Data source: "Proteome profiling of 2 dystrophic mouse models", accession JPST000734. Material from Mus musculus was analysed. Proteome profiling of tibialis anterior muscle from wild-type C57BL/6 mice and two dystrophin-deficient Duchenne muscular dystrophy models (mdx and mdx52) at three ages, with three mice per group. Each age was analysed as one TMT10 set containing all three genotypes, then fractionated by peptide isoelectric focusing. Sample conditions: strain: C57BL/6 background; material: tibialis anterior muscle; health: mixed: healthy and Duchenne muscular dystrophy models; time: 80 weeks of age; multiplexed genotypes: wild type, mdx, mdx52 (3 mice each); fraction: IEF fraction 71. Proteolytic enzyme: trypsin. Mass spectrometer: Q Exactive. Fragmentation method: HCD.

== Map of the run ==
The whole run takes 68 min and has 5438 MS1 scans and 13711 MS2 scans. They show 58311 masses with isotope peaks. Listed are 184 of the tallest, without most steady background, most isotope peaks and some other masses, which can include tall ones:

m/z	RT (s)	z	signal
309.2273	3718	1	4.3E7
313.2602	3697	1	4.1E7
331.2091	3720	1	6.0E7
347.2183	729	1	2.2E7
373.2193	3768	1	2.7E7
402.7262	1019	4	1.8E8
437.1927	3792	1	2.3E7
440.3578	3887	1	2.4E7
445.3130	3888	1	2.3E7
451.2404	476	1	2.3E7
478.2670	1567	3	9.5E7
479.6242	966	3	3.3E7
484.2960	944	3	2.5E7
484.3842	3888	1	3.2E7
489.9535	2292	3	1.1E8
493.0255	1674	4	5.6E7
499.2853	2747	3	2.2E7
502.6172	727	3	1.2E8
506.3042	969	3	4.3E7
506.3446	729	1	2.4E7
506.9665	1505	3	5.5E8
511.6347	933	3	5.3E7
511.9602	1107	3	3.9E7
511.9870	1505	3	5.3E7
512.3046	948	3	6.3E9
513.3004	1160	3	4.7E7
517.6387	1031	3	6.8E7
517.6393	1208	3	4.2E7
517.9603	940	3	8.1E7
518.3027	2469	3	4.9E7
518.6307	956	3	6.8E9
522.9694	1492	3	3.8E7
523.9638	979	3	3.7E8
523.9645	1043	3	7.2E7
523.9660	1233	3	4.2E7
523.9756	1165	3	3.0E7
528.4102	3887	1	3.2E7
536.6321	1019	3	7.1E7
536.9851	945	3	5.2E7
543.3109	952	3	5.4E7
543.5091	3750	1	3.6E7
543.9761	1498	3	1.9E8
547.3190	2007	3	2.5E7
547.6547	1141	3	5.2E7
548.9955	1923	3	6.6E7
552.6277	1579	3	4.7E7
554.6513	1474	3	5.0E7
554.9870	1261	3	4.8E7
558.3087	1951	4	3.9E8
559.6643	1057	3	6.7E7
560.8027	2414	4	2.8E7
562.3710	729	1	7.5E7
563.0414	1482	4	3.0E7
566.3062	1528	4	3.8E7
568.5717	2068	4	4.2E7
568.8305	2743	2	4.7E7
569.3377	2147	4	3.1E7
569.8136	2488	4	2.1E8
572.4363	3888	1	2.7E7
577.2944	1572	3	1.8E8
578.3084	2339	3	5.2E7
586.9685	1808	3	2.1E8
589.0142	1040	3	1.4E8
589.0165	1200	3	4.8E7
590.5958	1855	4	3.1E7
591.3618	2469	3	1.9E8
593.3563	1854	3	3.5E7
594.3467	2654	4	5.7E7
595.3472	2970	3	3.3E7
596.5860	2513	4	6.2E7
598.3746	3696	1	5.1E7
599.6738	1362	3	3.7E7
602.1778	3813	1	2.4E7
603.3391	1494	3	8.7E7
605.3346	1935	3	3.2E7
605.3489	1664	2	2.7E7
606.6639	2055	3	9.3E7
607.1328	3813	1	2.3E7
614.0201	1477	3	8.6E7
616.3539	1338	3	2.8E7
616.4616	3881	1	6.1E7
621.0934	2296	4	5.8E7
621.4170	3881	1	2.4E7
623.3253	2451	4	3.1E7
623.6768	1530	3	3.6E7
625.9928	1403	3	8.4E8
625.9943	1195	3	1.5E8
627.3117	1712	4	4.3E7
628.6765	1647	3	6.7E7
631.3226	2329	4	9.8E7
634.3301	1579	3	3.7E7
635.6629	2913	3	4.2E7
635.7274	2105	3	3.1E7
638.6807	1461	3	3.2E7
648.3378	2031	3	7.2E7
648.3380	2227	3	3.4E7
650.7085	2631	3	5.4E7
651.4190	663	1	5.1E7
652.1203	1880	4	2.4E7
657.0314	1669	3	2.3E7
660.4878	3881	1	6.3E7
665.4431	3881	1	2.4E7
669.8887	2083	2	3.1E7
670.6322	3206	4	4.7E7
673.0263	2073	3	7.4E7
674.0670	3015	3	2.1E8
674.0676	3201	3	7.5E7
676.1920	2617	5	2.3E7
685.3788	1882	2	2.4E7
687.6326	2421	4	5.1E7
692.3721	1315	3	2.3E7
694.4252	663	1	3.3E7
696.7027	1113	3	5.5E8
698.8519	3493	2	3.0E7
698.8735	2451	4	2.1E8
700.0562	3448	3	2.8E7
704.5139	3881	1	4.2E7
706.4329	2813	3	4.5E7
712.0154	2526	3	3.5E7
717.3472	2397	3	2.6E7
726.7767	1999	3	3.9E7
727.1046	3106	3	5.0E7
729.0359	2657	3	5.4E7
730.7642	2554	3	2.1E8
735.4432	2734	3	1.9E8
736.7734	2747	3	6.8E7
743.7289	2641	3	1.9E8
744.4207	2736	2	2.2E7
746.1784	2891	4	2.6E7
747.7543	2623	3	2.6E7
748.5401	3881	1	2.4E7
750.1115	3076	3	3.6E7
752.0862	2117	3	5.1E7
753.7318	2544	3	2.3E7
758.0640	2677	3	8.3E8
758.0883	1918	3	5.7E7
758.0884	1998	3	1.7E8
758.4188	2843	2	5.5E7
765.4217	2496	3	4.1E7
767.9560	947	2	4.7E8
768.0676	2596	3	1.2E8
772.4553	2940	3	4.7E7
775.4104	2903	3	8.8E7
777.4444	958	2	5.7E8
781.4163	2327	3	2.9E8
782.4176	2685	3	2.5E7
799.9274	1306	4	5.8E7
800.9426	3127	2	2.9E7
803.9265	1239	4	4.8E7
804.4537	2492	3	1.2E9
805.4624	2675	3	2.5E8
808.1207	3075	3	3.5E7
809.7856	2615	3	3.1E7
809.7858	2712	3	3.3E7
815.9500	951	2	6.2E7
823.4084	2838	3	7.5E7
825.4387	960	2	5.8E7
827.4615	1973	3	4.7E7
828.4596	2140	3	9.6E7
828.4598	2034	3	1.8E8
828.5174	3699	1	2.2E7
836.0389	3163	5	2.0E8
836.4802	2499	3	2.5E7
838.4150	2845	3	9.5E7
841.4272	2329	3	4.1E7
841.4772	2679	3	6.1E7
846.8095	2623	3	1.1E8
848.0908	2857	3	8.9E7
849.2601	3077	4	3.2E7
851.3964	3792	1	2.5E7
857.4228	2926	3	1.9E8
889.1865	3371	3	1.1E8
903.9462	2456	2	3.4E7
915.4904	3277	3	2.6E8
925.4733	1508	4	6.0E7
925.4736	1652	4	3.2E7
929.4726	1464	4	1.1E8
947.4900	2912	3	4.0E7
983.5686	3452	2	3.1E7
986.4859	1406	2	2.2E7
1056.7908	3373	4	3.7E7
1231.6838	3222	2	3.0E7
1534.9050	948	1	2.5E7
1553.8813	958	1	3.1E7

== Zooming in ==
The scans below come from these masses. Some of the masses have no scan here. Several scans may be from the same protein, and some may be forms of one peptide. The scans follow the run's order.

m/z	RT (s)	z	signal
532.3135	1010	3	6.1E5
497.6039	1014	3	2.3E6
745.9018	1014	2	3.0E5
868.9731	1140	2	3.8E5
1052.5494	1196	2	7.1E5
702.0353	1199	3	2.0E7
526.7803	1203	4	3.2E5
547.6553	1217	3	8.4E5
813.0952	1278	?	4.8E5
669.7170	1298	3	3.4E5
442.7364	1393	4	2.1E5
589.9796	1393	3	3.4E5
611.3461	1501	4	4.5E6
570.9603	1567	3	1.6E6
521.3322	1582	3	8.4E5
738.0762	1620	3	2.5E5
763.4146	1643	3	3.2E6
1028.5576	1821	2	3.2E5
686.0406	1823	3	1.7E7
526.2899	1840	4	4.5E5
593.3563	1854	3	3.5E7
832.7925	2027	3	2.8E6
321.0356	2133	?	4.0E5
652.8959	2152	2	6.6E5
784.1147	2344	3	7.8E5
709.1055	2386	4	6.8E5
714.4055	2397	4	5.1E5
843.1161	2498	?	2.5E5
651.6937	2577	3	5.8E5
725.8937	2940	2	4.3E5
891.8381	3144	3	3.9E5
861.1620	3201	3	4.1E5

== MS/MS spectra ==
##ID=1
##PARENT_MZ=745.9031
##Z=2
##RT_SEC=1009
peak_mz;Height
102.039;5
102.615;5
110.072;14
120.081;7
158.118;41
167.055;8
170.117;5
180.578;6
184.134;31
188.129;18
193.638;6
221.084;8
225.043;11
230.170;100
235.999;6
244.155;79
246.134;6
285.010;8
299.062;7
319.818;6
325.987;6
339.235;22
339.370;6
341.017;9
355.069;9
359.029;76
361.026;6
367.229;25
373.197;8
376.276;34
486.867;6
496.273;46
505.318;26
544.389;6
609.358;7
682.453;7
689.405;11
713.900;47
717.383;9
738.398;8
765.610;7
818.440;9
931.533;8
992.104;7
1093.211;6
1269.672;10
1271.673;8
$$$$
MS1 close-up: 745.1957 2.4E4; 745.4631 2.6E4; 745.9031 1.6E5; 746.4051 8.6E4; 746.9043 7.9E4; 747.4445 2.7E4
Annotated peaks: immonium H 110.072; whole tag 230.170; a1 339.235; b1 367.229; y1 376.276; b2 496.273; y2 505.318; b3 609.358; y4-CH4SO 689.405; precursor-CH4SO++ 713.900; b4 738.398; y6-CH4SO 931.533
Matches: {"[+229.1629]-HEIEM[+15.9949]TEK[+229.1629]": "confident"}

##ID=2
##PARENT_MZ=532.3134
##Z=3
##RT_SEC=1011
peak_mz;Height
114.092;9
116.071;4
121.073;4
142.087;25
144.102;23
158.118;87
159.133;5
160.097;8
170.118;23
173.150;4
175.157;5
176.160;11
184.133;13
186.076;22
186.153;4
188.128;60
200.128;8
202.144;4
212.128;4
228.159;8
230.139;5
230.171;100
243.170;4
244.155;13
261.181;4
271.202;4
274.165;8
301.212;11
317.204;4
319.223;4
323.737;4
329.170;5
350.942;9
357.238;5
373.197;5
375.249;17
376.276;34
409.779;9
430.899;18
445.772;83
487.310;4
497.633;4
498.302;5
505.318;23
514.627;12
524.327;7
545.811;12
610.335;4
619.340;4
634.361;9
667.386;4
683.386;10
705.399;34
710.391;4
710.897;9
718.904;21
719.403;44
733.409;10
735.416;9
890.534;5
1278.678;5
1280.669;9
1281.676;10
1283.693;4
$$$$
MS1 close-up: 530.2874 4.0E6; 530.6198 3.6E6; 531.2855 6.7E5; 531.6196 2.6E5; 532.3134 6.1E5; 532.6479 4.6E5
Annotated peaks: whole tag 230.171; y2-H2O++ 244.155; b1 317.204; y1 376.276; b4++ 445.772; y2-H2O 487.310; y2 505.318; b6++ 545.811; b7++ 610.335; y3 634.361; y4 705.399; b4 890.534
Matches: {"[+229.1629]-SK[+229.1629]TDAEEK[+229.1629]": "confident"}

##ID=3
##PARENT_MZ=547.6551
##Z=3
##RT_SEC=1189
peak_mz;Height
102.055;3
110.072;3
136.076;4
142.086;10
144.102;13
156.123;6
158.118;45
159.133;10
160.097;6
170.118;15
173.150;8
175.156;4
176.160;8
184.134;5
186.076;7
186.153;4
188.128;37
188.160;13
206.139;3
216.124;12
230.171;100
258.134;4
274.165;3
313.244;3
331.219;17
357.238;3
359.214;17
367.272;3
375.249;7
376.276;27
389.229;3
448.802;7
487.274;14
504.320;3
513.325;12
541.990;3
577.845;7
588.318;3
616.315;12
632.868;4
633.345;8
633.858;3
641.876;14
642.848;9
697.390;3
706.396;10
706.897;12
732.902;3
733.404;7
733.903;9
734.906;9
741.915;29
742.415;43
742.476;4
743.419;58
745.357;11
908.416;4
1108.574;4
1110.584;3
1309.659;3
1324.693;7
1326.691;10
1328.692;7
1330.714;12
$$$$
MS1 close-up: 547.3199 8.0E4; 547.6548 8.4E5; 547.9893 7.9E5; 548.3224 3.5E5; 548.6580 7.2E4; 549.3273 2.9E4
Annotated peaks: immonium E 102.055; immonium Y 136.076; whole tag 230.171; a1 331.219; b1 359.214; y2++ 367.272; y1 376.276; y3++ 448.802; b2 487.274; y4-H2O++ 504.320; y4++ 513.325; y5++ 577.845; a3 588.318; b3 616.315; y6-H2O++ 632.868; b6++ 633.345; y6++ 641.876; b4 745.357; b5 908.416
Matches: {"[+229.1629]-EQEEYK[+229.1629]K[+229.1629]": "confident"}

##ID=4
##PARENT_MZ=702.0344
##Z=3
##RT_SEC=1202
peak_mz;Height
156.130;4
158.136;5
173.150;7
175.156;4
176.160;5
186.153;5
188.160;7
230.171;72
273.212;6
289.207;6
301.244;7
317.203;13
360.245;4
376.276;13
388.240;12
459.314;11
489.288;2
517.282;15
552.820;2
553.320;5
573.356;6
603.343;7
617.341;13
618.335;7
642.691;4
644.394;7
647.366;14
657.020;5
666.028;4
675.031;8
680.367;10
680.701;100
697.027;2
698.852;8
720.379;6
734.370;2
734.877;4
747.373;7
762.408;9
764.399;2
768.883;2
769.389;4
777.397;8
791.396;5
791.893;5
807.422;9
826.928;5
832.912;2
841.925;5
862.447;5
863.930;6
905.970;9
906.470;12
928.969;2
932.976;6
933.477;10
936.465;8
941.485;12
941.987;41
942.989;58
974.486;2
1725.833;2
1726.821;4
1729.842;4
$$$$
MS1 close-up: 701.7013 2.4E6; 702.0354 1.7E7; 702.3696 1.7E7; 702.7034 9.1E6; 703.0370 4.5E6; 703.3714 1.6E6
Annotated peaks: whole tag 230.171; a1 289.207; b1 317.203; a2 360.245; y1 376.276; b2 388.240; y2-CH4SO 459.314; a3 489.288; b3 517.282; b6++ 552.820; y3-CH4SO 573.356; b7++ 617.341; b4 618.335; y4-CH4SO 644.394; precursor-CH4SO+++ 680.701; b8++ 698.852; b9++ 734.370; y8-H2O++ 734.877; b5 747.373; b10++ 791.396; b10++ isotope 791.893; y5-CH4SO 807.422; y6-CH4SO 936.465
Matches: {"[+229.1629]-SAETEK[+229.1629]EM[+31.9898]ANM[+15.9949]K[+229.1629]": "probable"}

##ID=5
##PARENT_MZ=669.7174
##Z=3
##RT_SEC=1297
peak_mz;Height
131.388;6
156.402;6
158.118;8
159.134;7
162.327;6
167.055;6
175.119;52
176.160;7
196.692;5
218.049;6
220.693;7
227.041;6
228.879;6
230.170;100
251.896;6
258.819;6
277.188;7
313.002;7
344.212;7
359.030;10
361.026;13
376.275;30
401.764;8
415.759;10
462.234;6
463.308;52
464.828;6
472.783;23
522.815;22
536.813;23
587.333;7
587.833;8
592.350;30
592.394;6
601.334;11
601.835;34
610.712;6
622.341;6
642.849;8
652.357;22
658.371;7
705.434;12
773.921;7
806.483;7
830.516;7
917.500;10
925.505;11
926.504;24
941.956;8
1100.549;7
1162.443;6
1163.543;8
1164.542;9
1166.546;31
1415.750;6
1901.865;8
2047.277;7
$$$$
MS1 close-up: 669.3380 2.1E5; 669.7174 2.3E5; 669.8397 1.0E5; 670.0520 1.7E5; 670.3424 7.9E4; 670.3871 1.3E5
Annotated peaks: whole tag 230.170; b1 344.212; y1 376.275; b3++ 415.759; y2 463.308; b4++ 472.783; b5++ 536.813; y3 592.350; b6++ 601.334; b7-H2O++ 642.849; y4 705.434; y5 806.483; b3 830.516
Matches: {"[+229.1629]-NK[+229.1629]ENQETLESK[+229.1629]": "confident"}

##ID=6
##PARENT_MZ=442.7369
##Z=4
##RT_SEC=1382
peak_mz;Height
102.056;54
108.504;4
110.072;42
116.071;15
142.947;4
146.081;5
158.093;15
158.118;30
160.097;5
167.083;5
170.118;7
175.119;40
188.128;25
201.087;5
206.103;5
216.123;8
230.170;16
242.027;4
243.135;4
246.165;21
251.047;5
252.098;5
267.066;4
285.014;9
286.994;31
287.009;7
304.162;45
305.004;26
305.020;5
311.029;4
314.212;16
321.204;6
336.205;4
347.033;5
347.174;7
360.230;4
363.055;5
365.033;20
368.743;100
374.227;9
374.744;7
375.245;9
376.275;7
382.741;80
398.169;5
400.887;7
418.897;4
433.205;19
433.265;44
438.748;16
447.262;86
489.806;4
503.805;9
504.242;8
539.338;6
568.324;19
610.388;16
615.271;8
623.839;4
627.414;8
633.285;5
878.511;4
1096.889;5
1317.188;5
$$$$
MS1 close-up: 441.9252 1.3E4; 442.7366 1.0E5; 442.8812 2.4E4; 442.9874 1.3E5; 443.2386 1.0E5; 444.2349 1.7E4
Annotated peaks: immonium E 102.056; immonium H 110.072; y1-NH3 158.093; y1 175.119; internal-EA 201.087; whole tag 230.170; internal-EL 243.135; y2 304.162; b3++ 314.212; b6+++ 336.205; b4-NH3++ 374.227; b4++ 382.741; y3 433.205; b5-NH3++ 438.748; b5++ 447.262; b6++ 503.805; y4 504.242; b7++ 568.324; b3-NH3 610.388; y5-H2O 615.271; b8-H2O++ 623.839; b3 627.414; y5 633.285
Matches: {"[+229.1629]-R[+14.0157]VQHELEEAEER": "probable"}

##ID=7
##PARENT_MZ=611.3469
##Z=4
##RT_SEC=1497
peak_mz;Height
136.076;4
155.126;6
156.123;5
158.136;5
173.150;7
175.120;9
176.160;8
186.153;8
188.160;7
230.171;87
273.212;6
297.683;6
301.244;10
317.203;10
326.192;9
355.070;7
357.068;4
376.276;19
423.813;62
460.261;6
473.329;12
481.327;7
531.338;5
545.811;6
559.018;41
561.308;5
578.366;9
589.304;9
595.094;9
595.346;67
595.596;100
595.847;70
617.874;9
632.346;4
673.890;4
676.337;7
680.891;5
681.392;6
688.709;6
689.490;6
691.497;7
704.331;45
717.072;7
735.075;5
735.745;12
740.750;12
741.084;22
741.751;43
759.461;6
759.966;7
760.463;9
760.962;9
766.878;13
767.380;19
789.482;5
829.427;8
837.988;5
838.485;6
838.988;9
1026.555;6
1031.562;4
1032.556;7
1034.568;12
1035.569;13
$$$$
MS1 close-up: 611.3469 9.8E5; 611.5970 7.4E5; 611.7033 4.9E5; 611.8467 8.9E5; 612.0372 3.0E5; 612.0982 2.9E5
Annotated peaks: whole tag 230.171; b1 317.203; y1 376.276; y3++ 423.813; b2 460.261; y4++ 481.327; y8+++ 531.338; a3 561.308; b3 589.304; precursor-CH4SO++++ 595.346; precursor-CH4SO++++ isotope 595.596; precursor-CH4SO++++ 2nd isotope 595.847; y7++ 617.874; a4 676.337; b4 704.331
Matches: {"[+229.1629]-SE[+14.0157]EDM[+15.9949]K[+229.1629]GSEDLK[+229.1629]K[+229.1629]": "likely", "[+229.1629]-SEE[+14.0157]DM[+15.9949]K[+229.1629]GSEDLK[+229.1629]K[+229.1629]": "unlikely"}

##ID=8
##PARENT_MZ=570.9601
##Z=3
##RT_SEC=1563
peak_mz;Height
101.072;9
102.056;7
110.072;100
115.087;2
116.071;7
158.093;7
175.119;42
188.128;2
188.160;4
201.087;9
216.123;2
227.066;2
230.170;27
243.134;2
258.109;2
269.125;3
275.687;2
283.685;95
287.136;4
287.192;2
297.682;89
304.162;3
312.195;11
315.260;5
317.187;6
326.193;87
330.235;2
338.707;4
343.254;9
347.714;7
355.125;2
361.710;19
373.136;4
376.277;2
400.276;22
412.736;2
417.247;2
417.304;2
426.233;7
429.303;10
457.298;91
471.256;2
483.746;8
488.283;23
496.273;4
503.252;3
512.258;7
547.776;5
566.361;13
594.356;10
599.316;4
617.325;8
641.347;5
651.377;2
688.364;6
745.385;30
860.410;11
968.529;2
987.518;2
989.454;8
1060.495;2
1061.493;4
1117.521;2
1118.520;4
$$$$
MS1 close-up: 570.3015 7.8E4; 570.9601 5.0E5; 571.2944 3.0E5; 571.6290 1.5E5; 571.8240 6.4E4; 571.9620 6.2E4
Annotated peaks: immonium E 102.056; immonium H 110.072; y1-NH3 158.093; y1 175.119; internal-AE 201.087; whole tag 230.170; internal-LE 243.134; internal-GAE 258.109; y2-NH3 287.136; b4++ 297.682; y2 304.162; a1 315.260; b5-H2O++ 317.187; b5++ 326.193; b1 343.254; b6++ 361.710; internal-GAED 373.136; b2 400.276; y3 417.247; b7++ 426.233; a3 429.303; b3 457.298; y4-NH3 471.256; b8++ 483.746; y4 488.283; b9-H2O++ 503.252; b9++ 512.258; b10++ 547.776; a4 566.361; b4 594.356; y5-H2O 599.316; y5 617.325; b5 651.377; y6 688.364; y7 745.385; y8 860.410; y9 989.454; y10 1060.495; y11 1117.521
Matches: {"[+229.1629]-IGGHGAEDGAEALER": "likely"}

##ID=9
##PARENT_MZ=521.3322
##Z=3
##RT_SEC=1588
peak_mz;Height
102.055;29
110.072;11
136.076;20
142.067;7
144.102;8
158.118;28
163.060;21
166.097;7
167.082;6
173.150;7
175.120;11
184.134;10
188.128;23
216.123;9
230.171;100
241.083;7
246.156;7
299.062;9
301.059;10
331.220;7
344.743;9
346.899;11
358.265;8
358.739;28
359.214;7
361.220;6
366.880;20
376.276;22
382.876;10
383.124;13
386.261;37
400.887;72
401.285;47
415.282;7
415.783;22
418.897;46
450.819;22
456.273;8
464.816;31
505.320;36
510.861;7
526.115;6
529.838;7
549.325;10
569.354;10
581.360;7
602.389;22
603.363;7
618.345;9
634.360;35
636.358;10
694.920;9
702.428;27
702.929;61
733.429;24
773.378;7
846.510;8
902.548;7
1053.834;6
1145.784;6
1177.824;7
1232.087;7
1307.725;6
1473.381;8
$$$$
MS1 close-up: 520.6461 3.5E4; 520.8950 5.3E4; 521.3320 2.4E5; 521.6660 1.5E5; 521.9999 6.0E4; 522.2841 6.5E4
Annotated peaks: immonium E 102.055; whole tag 230.171; a1 331.220; y1-H2O 358.265; b2++ 358.739; b1 359.214; y1 376.276; b3++ 415.282; b4++ 464.816; y2 505.320; y6++ 602.389; y3 634.360; y4 733.429; y5 846.510
Matches: {"[+229.1629]-EK[+229.1629]LVEEK[+229.1629]": "confident"}

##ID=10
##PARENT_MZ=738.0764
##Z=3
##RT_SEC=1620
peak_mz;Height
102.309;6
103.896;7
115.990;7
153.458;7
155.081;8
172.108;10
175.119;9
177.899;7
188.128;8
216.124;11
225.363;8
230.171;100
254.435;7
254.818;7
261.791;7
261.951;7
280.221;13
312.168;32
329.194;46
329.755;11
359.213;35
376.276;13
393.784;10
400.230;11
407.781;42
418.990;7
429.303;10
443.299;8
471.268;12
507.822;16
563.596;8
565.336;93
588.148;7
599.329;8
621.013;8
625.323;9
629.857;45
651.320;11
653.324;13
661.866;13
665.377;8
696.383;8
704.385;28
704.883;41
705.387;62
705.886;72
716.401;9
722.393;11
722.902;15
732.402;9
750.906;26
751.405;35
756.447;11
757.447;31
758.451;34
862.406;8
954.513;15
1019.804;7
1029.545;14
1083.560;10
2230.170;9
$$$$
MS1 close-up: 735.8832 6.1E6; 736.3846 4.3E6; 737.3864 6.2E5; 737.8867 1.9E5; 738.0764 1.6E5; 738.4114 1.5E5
Annotated peaks: y1 175.119; whole tag 230.171; y3-NH3 312.168; y3 329.194; y4 400.230; b3++ 407.781; b4++ 443.299; y5 471.268; b5++ 507.822; b6++ 565.336; y6 599.329; b7++ 629.857; b8++ 665.377; b9++ 722.393; precursor-NH3+++ 732.402; b10++ 750.906; b10++ isotope 751.405; y10 954.513; y11 1083.560
Matches: {"[+229.1629]-K[+229.1629]VQAEDEANGLQAAPGR": "confident"}

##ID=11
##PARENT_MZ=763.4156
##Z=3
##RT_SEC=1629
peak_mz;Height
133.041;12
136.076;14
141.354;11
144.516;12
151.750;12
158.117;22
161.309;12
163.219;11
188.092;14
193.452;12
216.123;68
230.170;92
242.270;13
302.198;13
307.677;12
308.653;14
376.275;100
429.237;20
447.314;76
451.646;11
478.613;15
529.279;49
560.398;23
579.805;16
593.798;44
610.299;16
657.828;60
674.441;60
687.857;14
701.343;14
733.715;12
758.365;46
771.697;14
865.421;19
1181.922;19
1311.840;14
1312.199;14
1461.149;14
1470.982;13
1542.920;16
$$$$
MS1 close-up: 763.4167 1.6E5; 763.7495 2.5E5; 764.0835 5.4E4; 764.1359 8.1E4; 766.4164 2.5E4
Annotated peaks: whole tag 230.170; y1 376.275; b5++ 429.237; y2 447.314; b7++ 529.279; y3 560.398; b8++ 593.798; b9++ 657.828; y4 674.441; b10++ 701.343; b11++ 758.365
Matches: {"[+229.1629]-RQAE[+14.0157]EAEEQSNVNLAK[+229.1629]": "possible", "[+229.1629]-RQAEE[+14.0157]AEEQSNVNLAK[+229.1629]": "possible", "[+229.1629]-R[+14.0157]QAEEAEEQSNVNLAK[+229.1629]": "unlikely"}

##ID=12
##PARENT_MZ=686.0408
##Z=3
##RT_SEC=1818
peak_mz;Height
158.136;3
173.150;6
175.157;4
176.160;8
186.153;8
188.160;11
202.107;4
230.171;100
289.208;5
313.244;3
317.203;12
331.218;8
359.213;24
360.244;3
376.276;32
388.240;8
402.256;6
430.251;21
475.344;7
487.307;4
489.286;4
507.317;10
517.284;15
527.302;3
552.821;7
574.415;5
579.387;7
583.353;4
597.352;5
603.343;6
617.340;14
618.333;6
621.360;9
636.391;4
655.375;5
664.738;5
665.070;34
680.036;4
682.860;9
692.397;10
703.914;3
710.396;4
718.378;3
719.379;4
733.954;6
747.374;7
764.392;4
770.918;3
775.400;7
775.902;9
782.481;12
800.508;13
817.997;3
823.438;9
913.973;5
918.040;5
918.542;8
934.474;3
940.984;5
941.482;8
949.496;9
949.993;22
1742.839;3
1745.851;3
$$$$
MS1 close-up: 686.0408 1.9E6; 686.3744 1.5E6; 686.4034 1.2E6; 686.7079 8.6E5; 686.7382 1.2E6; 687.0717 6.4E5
Against scan 4, the neutral mass is about 47.98 Da lighter. Shared peaks include that scan's b1, b2, b3, b4, b5, b6++, b7++ and y1.
Annotated peaks: whole tag 230.171; a1 289.208; b1 317.203; a2 360.244; y1 376.276; b2 388.240; a3 489.286; y2 507.317; b3 517.284; b6++ 552.821; b7++ 617.340; b4 618.333; y3 621.360; y7++ 655.375; precursor-H2O+++ 680.036; b8++ 682.860; y4 692.397; b9++ 718.378; a5 719.379; b5 747.374; b10++ 775.400; b10++ isotope 775.902; y5 823.438; y6-H2O 934.474
Matches: {"[+229.1629]-SAETEK[+229.1629]EMANMK[+229.1629]": "confident"}

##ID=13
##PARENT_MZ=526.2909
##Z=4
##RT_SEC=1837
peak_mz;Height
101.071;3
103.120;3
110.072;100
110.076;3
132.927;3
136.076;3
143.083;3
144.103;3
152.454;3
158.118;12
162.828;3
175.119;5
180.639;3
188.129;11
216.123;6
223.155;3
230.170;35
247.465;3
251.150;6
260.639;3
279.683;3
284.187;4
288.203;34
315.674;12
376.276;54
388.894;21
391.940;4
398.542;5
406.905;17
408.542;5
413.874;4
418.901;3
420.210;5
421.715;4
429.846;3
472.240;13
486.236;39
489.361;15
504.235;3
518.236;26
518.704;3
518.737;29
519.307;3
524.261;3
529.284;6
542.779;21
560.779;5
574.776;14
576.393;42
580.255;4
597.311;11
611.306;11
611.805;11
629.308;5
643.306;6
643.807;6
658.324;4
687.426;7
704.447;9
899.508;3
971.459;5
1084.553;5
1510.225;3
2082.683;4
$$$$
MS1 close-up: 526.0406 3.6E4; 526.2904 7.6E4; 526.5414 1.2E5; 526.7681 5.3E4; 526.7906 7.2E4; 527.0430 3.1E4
Annotated peaks: immonium Q 101.071; immonium H 110.072; internal-IH-CO 223.155; whole tag 230.170; internal-IH 251.150; b3++ 315.674; y1 376.276; y2 489.361; b6++ 518.236; b6++ isotope 518.737; b7++ 574.776; y3 576.393; b8++ 643.306; b8++ isotope 643.807; y4-NH3 687.426; y4 704.447; b6-CH4SO 971.459; b7-CH4SO 1084.553
Matches: {"[+229.1629]-ERDEM[+15.9949]EIHLQSLK[+229.1629]": "confident"}

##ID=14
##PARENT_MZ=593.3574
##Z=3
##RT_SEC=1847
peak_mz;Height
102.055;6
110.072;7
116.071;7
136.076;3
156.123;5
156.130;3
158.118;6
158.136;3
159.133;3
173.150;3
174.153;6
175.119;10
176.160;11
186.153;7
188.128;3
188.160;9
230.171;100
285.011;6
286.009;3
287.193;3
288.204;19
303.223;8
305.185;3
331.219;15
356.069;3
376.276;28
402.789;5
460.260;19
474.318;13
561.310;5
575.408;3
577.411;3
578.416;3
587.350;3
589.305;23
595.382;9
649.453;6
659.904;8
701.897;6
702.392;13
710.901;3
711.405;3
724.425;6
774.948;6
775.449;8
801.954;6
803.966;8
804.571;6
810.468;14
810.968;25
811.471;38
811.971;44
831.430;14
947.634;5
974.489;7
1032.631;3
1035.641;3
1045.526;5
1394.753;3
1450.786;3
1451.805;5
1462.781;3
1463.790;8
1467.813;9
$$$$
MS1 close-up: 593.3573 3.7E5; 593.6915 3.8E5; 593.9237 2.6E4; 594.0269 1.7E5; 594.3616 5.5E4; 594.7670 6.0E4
Annotated peaks: nothing assigned
Matches: no reliable match

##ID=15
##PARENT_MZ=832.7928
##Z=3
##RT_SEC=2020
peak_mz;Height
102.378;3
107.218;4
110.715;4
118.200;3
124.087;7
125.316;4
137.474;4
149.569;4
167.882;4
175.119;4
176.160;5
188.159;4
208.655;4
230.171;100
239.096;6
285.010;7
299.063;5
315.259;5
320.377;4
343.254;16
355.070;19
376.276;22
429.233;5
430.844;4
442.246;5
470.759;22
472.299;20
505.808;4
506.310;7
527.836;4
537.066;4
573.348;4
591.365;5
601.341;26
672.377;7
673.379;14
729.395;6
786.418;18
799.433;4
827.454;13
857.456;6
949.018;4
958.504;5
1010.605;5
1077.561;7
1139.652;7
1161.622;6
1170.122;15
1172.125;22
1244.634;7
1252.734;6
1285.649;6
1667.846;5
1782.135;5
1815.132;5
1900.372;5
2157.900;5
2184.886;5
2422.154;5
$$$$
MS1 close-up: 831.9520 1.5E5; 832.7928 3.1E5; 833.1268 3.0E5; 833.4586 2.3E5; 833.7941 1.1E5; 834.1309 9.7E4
Annotated peaks: whole tag 230.171; a1 315.259; b1 343.254; y1 376.276; b2 472.299; y4++ 505.808; a3 573.348; b3 601.341; b4 672.377; b5 729.395; b6 786.418; b7 857.456; b8 958.504; y4 1010.605; y16++ 1077.561; y5 1139.652; b11 1244.634; y6 1252.734
Matches: {"[+229.1629]-LEEAGGATSAQIEM[+31.9898]NK[+229.1629]K[+229.1629]": "probable"}

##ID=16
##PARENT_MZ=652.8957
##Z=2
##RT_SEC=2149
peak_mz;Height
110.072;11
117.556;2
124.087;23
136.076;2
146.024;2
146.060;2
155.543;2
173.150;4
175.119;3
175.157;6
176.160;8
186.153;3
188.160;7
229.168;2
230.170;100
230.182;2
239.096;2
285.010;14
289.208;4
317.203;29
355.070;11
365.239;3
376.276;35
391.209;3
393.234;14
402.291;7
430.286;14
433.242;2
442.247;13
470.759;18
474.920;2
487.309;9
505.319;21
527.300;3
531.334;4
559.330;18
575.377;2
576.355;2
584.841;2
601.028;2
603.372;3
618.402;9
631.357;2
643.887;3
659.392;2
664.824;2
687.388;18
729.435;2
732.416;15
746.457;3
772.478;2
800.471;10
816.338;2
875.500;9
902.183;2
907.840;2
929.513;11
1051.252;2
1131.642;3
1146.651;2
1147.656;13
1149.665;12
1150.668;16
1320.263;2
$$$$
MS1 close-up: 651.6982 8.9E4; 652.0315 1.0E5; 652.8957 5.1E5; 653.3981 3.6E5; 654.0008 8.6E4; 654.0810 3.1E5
Annotated peaks: whole tag 230.170; a1 289.208; b1 317.203; y1 376.276; a2 402.291; b2 430.286; y2-H2O 487.309; y2 505.319; a3 531.334; b3 559.330; y3 618.402; precursor-H2O++ 643.887; a4 659.392; b4 687.388; y4-NH3 729.435; y4 746.457; a5 772.478; b5 800.471; y5 875.500; b6 929.513
Matches: {"[+229.1629]-SIEQLEK[+229.1629]": "confident"}

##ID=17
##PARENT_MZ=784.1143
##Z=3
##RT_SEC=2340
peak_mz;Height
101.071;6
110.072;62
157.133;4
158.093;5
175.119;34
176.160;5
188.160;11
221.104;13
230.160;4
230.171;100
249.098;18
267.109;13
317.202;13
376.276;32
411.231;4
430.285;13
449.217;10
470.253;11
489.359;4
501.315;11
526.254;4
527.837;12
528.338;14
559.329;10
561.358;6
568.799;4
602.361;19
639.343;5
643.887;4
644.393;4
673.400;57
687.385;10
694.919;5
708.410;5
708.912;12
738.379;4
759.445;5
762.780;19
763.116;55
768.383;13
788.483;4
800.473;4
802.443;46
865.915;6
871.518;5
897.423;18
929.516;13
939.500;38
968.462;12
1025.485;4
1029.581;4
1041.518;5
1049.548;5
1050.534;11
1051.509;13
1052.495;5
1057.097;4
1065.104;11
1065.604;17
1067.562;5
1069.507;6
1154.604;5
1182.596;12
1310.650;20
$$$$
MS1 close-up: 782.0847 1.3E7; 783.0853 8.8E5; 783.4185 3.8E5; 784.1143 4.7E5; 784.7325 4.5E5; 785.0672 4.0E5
Against scan 16, this peptide measures about 1045.54 Da heavier. Shared peaks include that scan's b1, b2, b3, b4, b5, b6 and y1.
Annotated peaks: immonium Q 101.071; whole tag 230.171; b1 317.202; y1 376.276; b2 430.285; b3 559.329; y3 561.358; b7++ 643.887; b7++ isotope 644.393; b4 687.385; b8++ 708.410; precursor-CH4SO+++ 762.780; y5 788.483; b5 800.473; y6-CH4SO 871.518; b6 929.516
Matches: {"[+229.1629]-SIEQLEK[+229.1629]EM[+15.9949]LNGQK[+229.1629]": "probable"}

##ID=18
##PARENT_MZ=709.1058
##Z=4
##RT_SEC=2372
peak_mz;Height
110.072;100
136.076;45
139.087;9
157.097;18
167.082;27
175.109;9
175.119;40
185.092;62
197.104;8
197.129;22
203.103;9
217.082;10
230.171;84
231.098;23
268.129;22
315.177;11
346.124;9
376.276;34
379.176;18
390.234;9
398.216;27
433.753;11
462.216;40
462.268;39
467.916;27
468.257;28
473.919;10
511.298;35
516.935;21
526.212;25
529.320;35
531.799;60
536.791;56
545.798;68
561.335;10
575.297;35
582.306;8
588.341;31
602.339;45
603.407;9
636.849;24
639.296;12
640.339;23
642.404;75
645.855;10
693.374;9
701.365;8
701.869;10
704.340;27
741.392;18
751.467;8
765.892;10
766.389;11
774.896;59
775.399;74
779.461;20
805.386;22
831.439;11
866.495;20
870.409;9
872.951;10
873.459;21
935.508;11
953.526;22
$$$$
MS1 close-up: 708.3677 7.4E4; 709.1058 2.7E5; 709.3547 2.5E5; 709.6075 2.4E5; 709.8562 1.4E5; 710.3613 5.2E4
Annotated peaks: immonium H 110.072; internal-TT-CO 175.109; y1 175.119; internal-TT-H2O 185.092; internal-TT 203.103; internal-SE 217.082; whole tag 230.171; internal-TE 231.098; y3-CH4SO 315.177; internal-SEE 346.124; y3 379.176; b5++ 390.234; b6++ 433.753; y4-CH4SO 462.216; b7-H2O++ 468.257; b11+++ 473.919; b12+++ 516.935; y4 526.212; b3 529.320; b8-H2O++ 536.791; b8++ 545.798; y5-CH4SO 575.297; b9++ 602.339; b10-H2O++ 636.849; y5 639.296; b4 642.404; b10++ 645.855; b11-H2O++ 701.365; b11-H2O++ isotope 701.869; y6-CH4SO 704.340; a5 751.467; b12-H2O++ 765.892; b12-H2O++ isotope 766.389; b12++ 774.896; b12++ isotope 775.399; b5 779.461; y7-CH4SO 805.386; b13++ 831.439; b6 866.495; b14-H2O++ 872.951; b14-H2O++ isotope 873.459; b7-H2O 935.508; b7 953.526
Matches: {"[+229.1629]-EGLLHSSHISEELTTTTEIM[+15.9949]M[+15.9949]GR": "confident"}

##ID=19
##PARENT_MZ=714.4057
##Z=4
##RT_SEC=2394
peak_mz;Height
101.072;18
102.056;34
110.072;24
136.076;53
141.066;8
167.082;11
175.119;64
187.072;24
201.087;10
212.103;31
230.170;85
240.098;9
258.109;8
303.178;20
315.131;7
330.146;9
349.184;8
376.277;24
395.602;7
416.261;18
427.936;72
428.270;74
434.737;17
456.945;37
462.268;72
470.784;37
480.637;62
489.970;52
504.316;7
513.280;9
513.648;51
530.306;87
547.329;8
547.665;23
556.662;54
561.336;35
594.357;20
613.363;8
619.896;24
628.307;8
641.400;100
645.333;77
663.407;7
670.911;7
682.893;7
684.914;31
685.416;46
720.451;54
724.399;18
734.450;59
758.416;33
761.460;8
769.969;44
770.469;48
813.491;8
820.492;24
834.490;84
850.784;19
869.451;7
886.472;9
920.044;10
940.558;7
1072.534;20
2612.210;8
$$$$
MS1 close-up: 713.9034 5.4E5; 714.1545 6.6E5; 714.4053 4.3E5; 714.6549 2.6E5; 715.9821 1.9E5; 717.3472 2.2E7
Annotated peaks: immonium Q 101.072; immonium E 102.056; immonium H 110.072; y1 175.119; whole tag 230.170; y2 303.178; internal-GEQ 315.131; y3 416.261; y7-H2O++ 434.737; y4-NH3 513.280; y4 530.306; b9+++ 556.662; b10+++ 594.357; b11+++ 613.363; y5-NH3 628.307; y5 645.333; y6 758.416; b8-NH3++ 761.460; b8++ 769.969; b8++ isotope 770.469; b9++ 834.490; y7-NH3 869.451; y7 886.472; y9 1072.534
Matches: {"[+229.1629]-K[+229.1629]K[+229.1629]HADTVAELGEQIDNLQR selected as M+2": "probable"}

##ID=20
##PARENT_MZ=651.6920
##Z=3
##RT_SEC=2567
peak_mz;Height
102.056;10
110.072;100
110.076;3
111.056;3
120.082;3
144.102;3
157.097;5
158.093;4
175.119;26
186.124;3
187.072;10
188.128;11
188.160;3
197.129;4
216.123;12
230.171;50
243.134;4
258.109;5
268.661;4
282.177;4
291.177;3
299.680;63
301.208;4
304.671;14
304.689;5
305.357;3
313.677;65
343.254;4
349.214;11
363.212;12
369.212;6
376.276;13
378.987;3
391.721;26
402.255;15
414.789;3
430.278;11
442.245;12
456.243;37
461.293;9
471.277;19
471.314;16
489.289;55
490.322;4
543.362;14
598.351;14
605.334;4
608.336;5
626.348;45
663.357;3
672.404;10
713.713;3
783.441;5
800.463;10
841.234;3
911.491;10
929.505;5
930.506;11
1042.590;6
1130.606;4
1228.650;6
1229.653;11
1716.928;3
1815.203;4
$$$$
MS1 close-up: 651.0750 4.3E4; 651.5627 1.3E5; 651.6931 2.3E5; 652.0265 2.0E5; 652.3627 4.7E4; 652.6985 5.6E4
Annotated peaks: immonium E 102.056; immonium H 110.072; internal-VG 157.097; y1-NH3 158.093; y1 175.119; internal-GE 187.072; whole tag 230.171; internal-EI 243.134; internal-EQ 258.109; b1 301.208; b4-H2O++ 304.671; b4++ 313.677; b5++ 363.212; b6++ 391.721; b2 402.255; y4 430.278; b7++ 456.243; a3 461.293; b3-H2O 471.277; b3 489.289; y5 543.362; a4 598.351; b4-H2O 608.336; b4 626.348; y6 672.404; y7-NH3 783.441; y7 800.463; y8 929.505; y9 1042.590; y11 1228.650
Matches: {"[+229.1629]-ATSHVGEIEQELALAR": "confident"}

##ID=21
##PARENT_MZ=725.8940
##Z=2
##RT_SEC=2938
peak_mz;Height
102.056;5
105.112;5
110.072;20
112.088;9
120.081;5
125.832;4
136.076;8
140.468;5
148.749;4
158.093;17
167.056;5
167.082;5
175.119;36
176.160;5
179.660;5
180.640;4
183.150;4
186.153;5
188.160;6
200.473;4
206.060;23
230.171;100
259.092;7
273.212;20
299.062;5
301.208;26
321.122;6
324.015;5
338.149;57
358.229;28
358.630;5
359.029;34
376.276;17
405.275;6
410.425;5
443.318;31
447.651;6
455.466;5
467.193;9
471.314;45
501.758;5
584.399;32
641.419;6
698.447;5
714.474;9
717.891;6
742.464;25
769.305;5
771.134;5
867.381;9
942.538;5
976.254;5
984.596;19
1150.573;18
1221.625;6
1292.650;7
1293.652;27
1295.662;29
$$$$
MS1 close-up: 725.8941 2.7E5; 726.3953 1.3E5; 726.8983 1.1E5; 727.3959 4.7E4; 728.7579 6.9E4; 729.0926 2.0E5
Annotated peaks: immonium E 102.056; immonium R-NH3 112.088; y1-NH3 158.093; y1 175.119; whole tag 230.171; internal-EE 259.092; a1 273.212; b1 301.208; y2-NH3 321.122; y2 338.149; b2 358.229; a3 443.318; y3 467.193; b3 471.314; b4 584.399; b5 641.419; a6 714.474; b6 742.464; y7 867.381; b8 984.596; y10 1150.573
Matches: {"[+229.1629]-AGLLGTLEEM[+31.9898]R": "probable"}

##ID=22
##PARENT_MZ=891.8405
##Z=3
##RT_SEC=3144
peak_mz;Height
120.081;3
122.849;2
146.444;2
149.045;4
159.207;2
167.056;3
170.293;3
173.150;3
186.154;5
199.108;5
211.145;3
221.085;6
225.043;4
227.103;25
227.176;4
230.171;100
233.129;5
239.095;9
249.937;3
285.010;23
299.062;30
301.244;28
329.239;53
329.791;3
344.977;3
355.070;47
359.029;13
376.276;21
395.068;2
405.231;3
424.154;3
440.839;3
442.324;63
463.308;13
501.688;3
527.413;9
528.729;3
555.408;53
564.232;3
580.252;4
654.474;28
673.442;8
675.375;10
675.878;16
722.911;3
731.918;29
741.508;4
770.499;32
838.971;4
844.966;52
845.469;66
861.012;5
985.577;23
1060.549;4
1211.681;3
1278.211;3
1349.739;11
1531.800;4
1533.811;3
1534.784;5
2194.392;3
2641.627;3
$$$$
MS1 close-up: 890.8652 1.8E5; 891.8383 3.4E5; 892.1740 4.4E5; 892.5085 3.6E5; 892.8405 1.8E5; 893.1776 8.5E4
Annotated peaks: internal-PE-CO 199.108; internal-PL 211.145; internal-PE 227.103; internal-LI 227.176; whole tag 230.171; a1 301.244; b1 329.239; y1 376.276; internal-P[+15.9949]YM[+15.9949] 424.154; b2 442.324; y2 463.308; a3 527.413; b3 555.408; internal-P[+15.9949]YM[+15.9949]R 580.252; b4 654.474; y4 673.442; y9++ 675.375; y10-H2O++ 722.911; y10++ 731.918; b5 741.508; y5 770.499; y12++ 844.966; y12++ isotope 845.469; b7 985.577; b9 1211.681; y9 1349.739
Matches: {"[+229.1629]-VLIVSEDPELP[+15.9949]YM[+15.9949]RPPLSK[+229.1629]": "likely"}

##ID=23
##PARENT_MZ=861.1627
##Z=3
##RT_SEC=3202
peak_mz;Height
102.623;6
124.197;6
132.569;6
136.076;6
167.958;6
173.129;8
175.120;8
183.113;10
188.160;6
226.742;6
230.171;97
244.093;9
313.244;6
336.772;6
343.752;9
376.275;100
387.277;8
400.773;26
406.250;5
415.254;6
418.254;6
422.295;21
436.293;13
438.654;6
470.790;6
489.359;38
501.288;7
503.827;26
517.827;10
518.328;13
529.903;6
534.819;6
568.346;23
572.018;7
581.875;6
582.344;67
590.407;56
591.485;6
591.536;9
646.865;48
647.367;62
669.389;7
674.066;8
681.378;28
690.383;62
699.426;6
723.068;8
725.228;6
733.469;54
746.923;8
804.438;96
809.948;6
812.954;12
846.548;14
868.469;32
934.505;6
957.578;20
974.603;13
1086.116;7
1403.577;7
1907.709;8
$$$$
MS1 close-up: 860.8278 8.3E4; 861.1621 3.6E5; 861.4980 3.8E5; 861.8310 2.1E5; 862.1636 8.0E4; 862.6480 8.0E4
Annotated peaks: immonium Y 136.076; whole tag 230.171; internal-DQ 244.093; b2++ 343.752; y1 376.275; b3++ 400.773; b4++ 436.293; y2 489.359; b5++ 517.827; b5++ isotope 518.328; b6++ 582.344; y3 590.407; b7++ 646.865; b7++ isotope 647.367; b8-H2O++ 681.378; b8++ 690.383; y4 733.469; b9++ 746.923; b10++ 804.438; y5 846.548; b11++ 868.469; y6-NH3 957.578; y6 974.603
Matches: {"[+229.1629]-VK[+229.1629]NAYEESLDQLE[+14.0157]TLK[+229.1629]": "probable"}

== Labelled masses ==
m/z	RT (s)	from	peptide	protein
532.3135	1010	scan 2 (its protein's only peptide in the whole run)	[+229.1629]-SK[+229.1629]TDAEEK[+229.1629]	Filip1l (rests on one peptide)
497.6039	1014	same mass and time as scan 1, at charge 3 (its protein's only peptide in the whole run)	[+229.1629]-HEIEM[+15.9949]TEK[+229.1629]	Lama2 (rests on one peptide)
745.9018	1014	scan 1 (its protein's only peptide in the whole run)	[+229.1629]-HEIEM[+15.9949]TEK[+229.1629]	Lama2 (rests on one peptide)
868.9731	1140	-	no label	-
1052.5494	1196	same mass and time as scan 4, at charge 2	[+229.1629]-SAETEK[+229.1629]EM[+31.9898]ANM[+15.9949]K[+229.1629]	Myh4 (or a close relative)
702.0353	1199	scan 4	[+229.1629]-SAETEK[+229.1629]EM[+31.9898]ANM[+15.9949]K[+229.1629]	Myh4 (or a close relative)
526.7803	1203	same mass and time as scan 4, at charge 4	[+229.1629]-SAETEK[+229.1629]EM[+31.9898]ANM[+15.9949]K[+229.1629]	Myh4 (or a close relative)
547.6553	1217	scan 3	[+229.1629]-EQEEYK[+229.1629]K[+229.1629]	Myh4 (or a close relative)
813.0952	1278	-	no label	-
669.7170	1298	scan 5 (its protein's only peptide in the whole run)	[+229.1629]-NK[+229.1629]ENQETLESK[+229.1629]	Slk (rests on one peptide)
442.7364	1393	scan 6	[+229.1629]-R[+14.0157]VQHELEEAEER	a variant or close relative of Myh4
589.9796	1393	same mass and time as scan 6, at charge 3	[+229.1629]-R[+14.0157]VQHELEEAEER	a variant or close relative of Myh4
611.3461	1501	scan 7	[+229.1629]-SE[+14.0157]EDM[+15.9949]K[+229.1629]GSEDLK[+229.1629]K[+229.1629] (site uncertain)	Mb
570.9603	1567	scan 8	[+229.1629]-IGGHGAEDGAEALER (uncertain)	-
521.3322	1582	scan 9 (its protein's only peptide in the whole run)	[+229.1629]-EK[+229.1629]LVEEK[+229.1629]	Uaca (rests on one peptide)
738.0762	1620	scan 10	[+229.1629]-K[+229.1629]VQAEDEANGLQAAPGR	Clip1
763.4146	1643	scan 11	[+229.1629]-RQAE[+14.0157]EAEEQSNVNLAK[+229.1629] (site uncertain)	Myh4 (or a close relative)
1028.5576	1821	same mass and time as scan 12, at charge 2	[+229.1629]-SAETEK[+229.1629]EMANMK[+229.1629]	Myh4 (or a close relative)
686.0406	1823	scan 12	[+229.1629]-SAETEK[+229.1629]EMANMK[+229.1629]	Myh4 (or a close relative)
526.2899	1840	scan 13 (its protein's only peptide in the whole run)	[+229.1629]-ERDEM[+15.9949]EIHLQSLK[+229.1629]	Golga3 (rests on one peptide)
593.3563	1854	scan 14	no label	-
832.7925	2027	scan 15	[+229.1629]-LEEAGGATSAQIEM[+31.9898]NK[+229.1629]K[+229.1629]	Myh4 (or a close relative)
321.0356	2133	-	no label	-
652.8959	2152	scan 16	[+229.1629]-SIEQLEK[+229.1629]	Gpd1
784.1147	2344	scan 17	[+229.1629]-SIEQLEK[+229.1629]EM[+15.9949]LNGQK[+229.1629]	Gpd1
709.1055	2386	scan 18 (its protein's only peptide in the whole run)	[+229.1629]-EGLLHSSHISEELTTTTEIM[+15.9949]M[+15.9949]GR	Parvb (rests on one peptide)
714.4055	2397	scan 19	[+229.1629]-K[+229.1629]K[+229.1629]HADTVAELGEQIDNLQR selected as M+2	a variant or close relative of Myh4
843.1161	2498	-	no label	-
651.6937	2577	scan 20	[+229.1629]-ATSHVGEIEQELALAR	Clip1
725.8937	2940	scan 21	[+229.1629]-AGLLGTLEEM[+31.9898]R	Myh4 (or a close relative)
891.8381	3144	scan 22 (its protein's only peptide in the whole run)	[+229.1629]-VLIVSEDPELP[+15.9949]YM[+15.9949]RPPLSK[+229.1629] (uncertain)	Aifm1, if the peptide is right (rests on one peptide)
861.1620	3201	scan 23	[+229.1629]-VK[+229.1629]NAYEESLDQLE[+14.0157]TLK[+229.1629]	Myh4

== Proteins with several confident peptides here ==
- Scans 3, 4, 6, 11, 12, 15, 19, 21 and 23: 8 peptides of Myosin-4 (Myh4, Q5SX39) or of its close relatives.
- Scans 10 and 20: 2 peptides of CAP-Gly domain-containing linker protein 1 (Clip1, Q922J3). These scans cover residues 127-143 and 380-395 of its 1391 residues.
- Scans 16 and 17: 2 peptides of Glycerol-3-phosphate dehydrogenase [NAD(+)], cytoplasmic (Gpd1, P13707). These scans cover residues 283-296 of its 349 residues.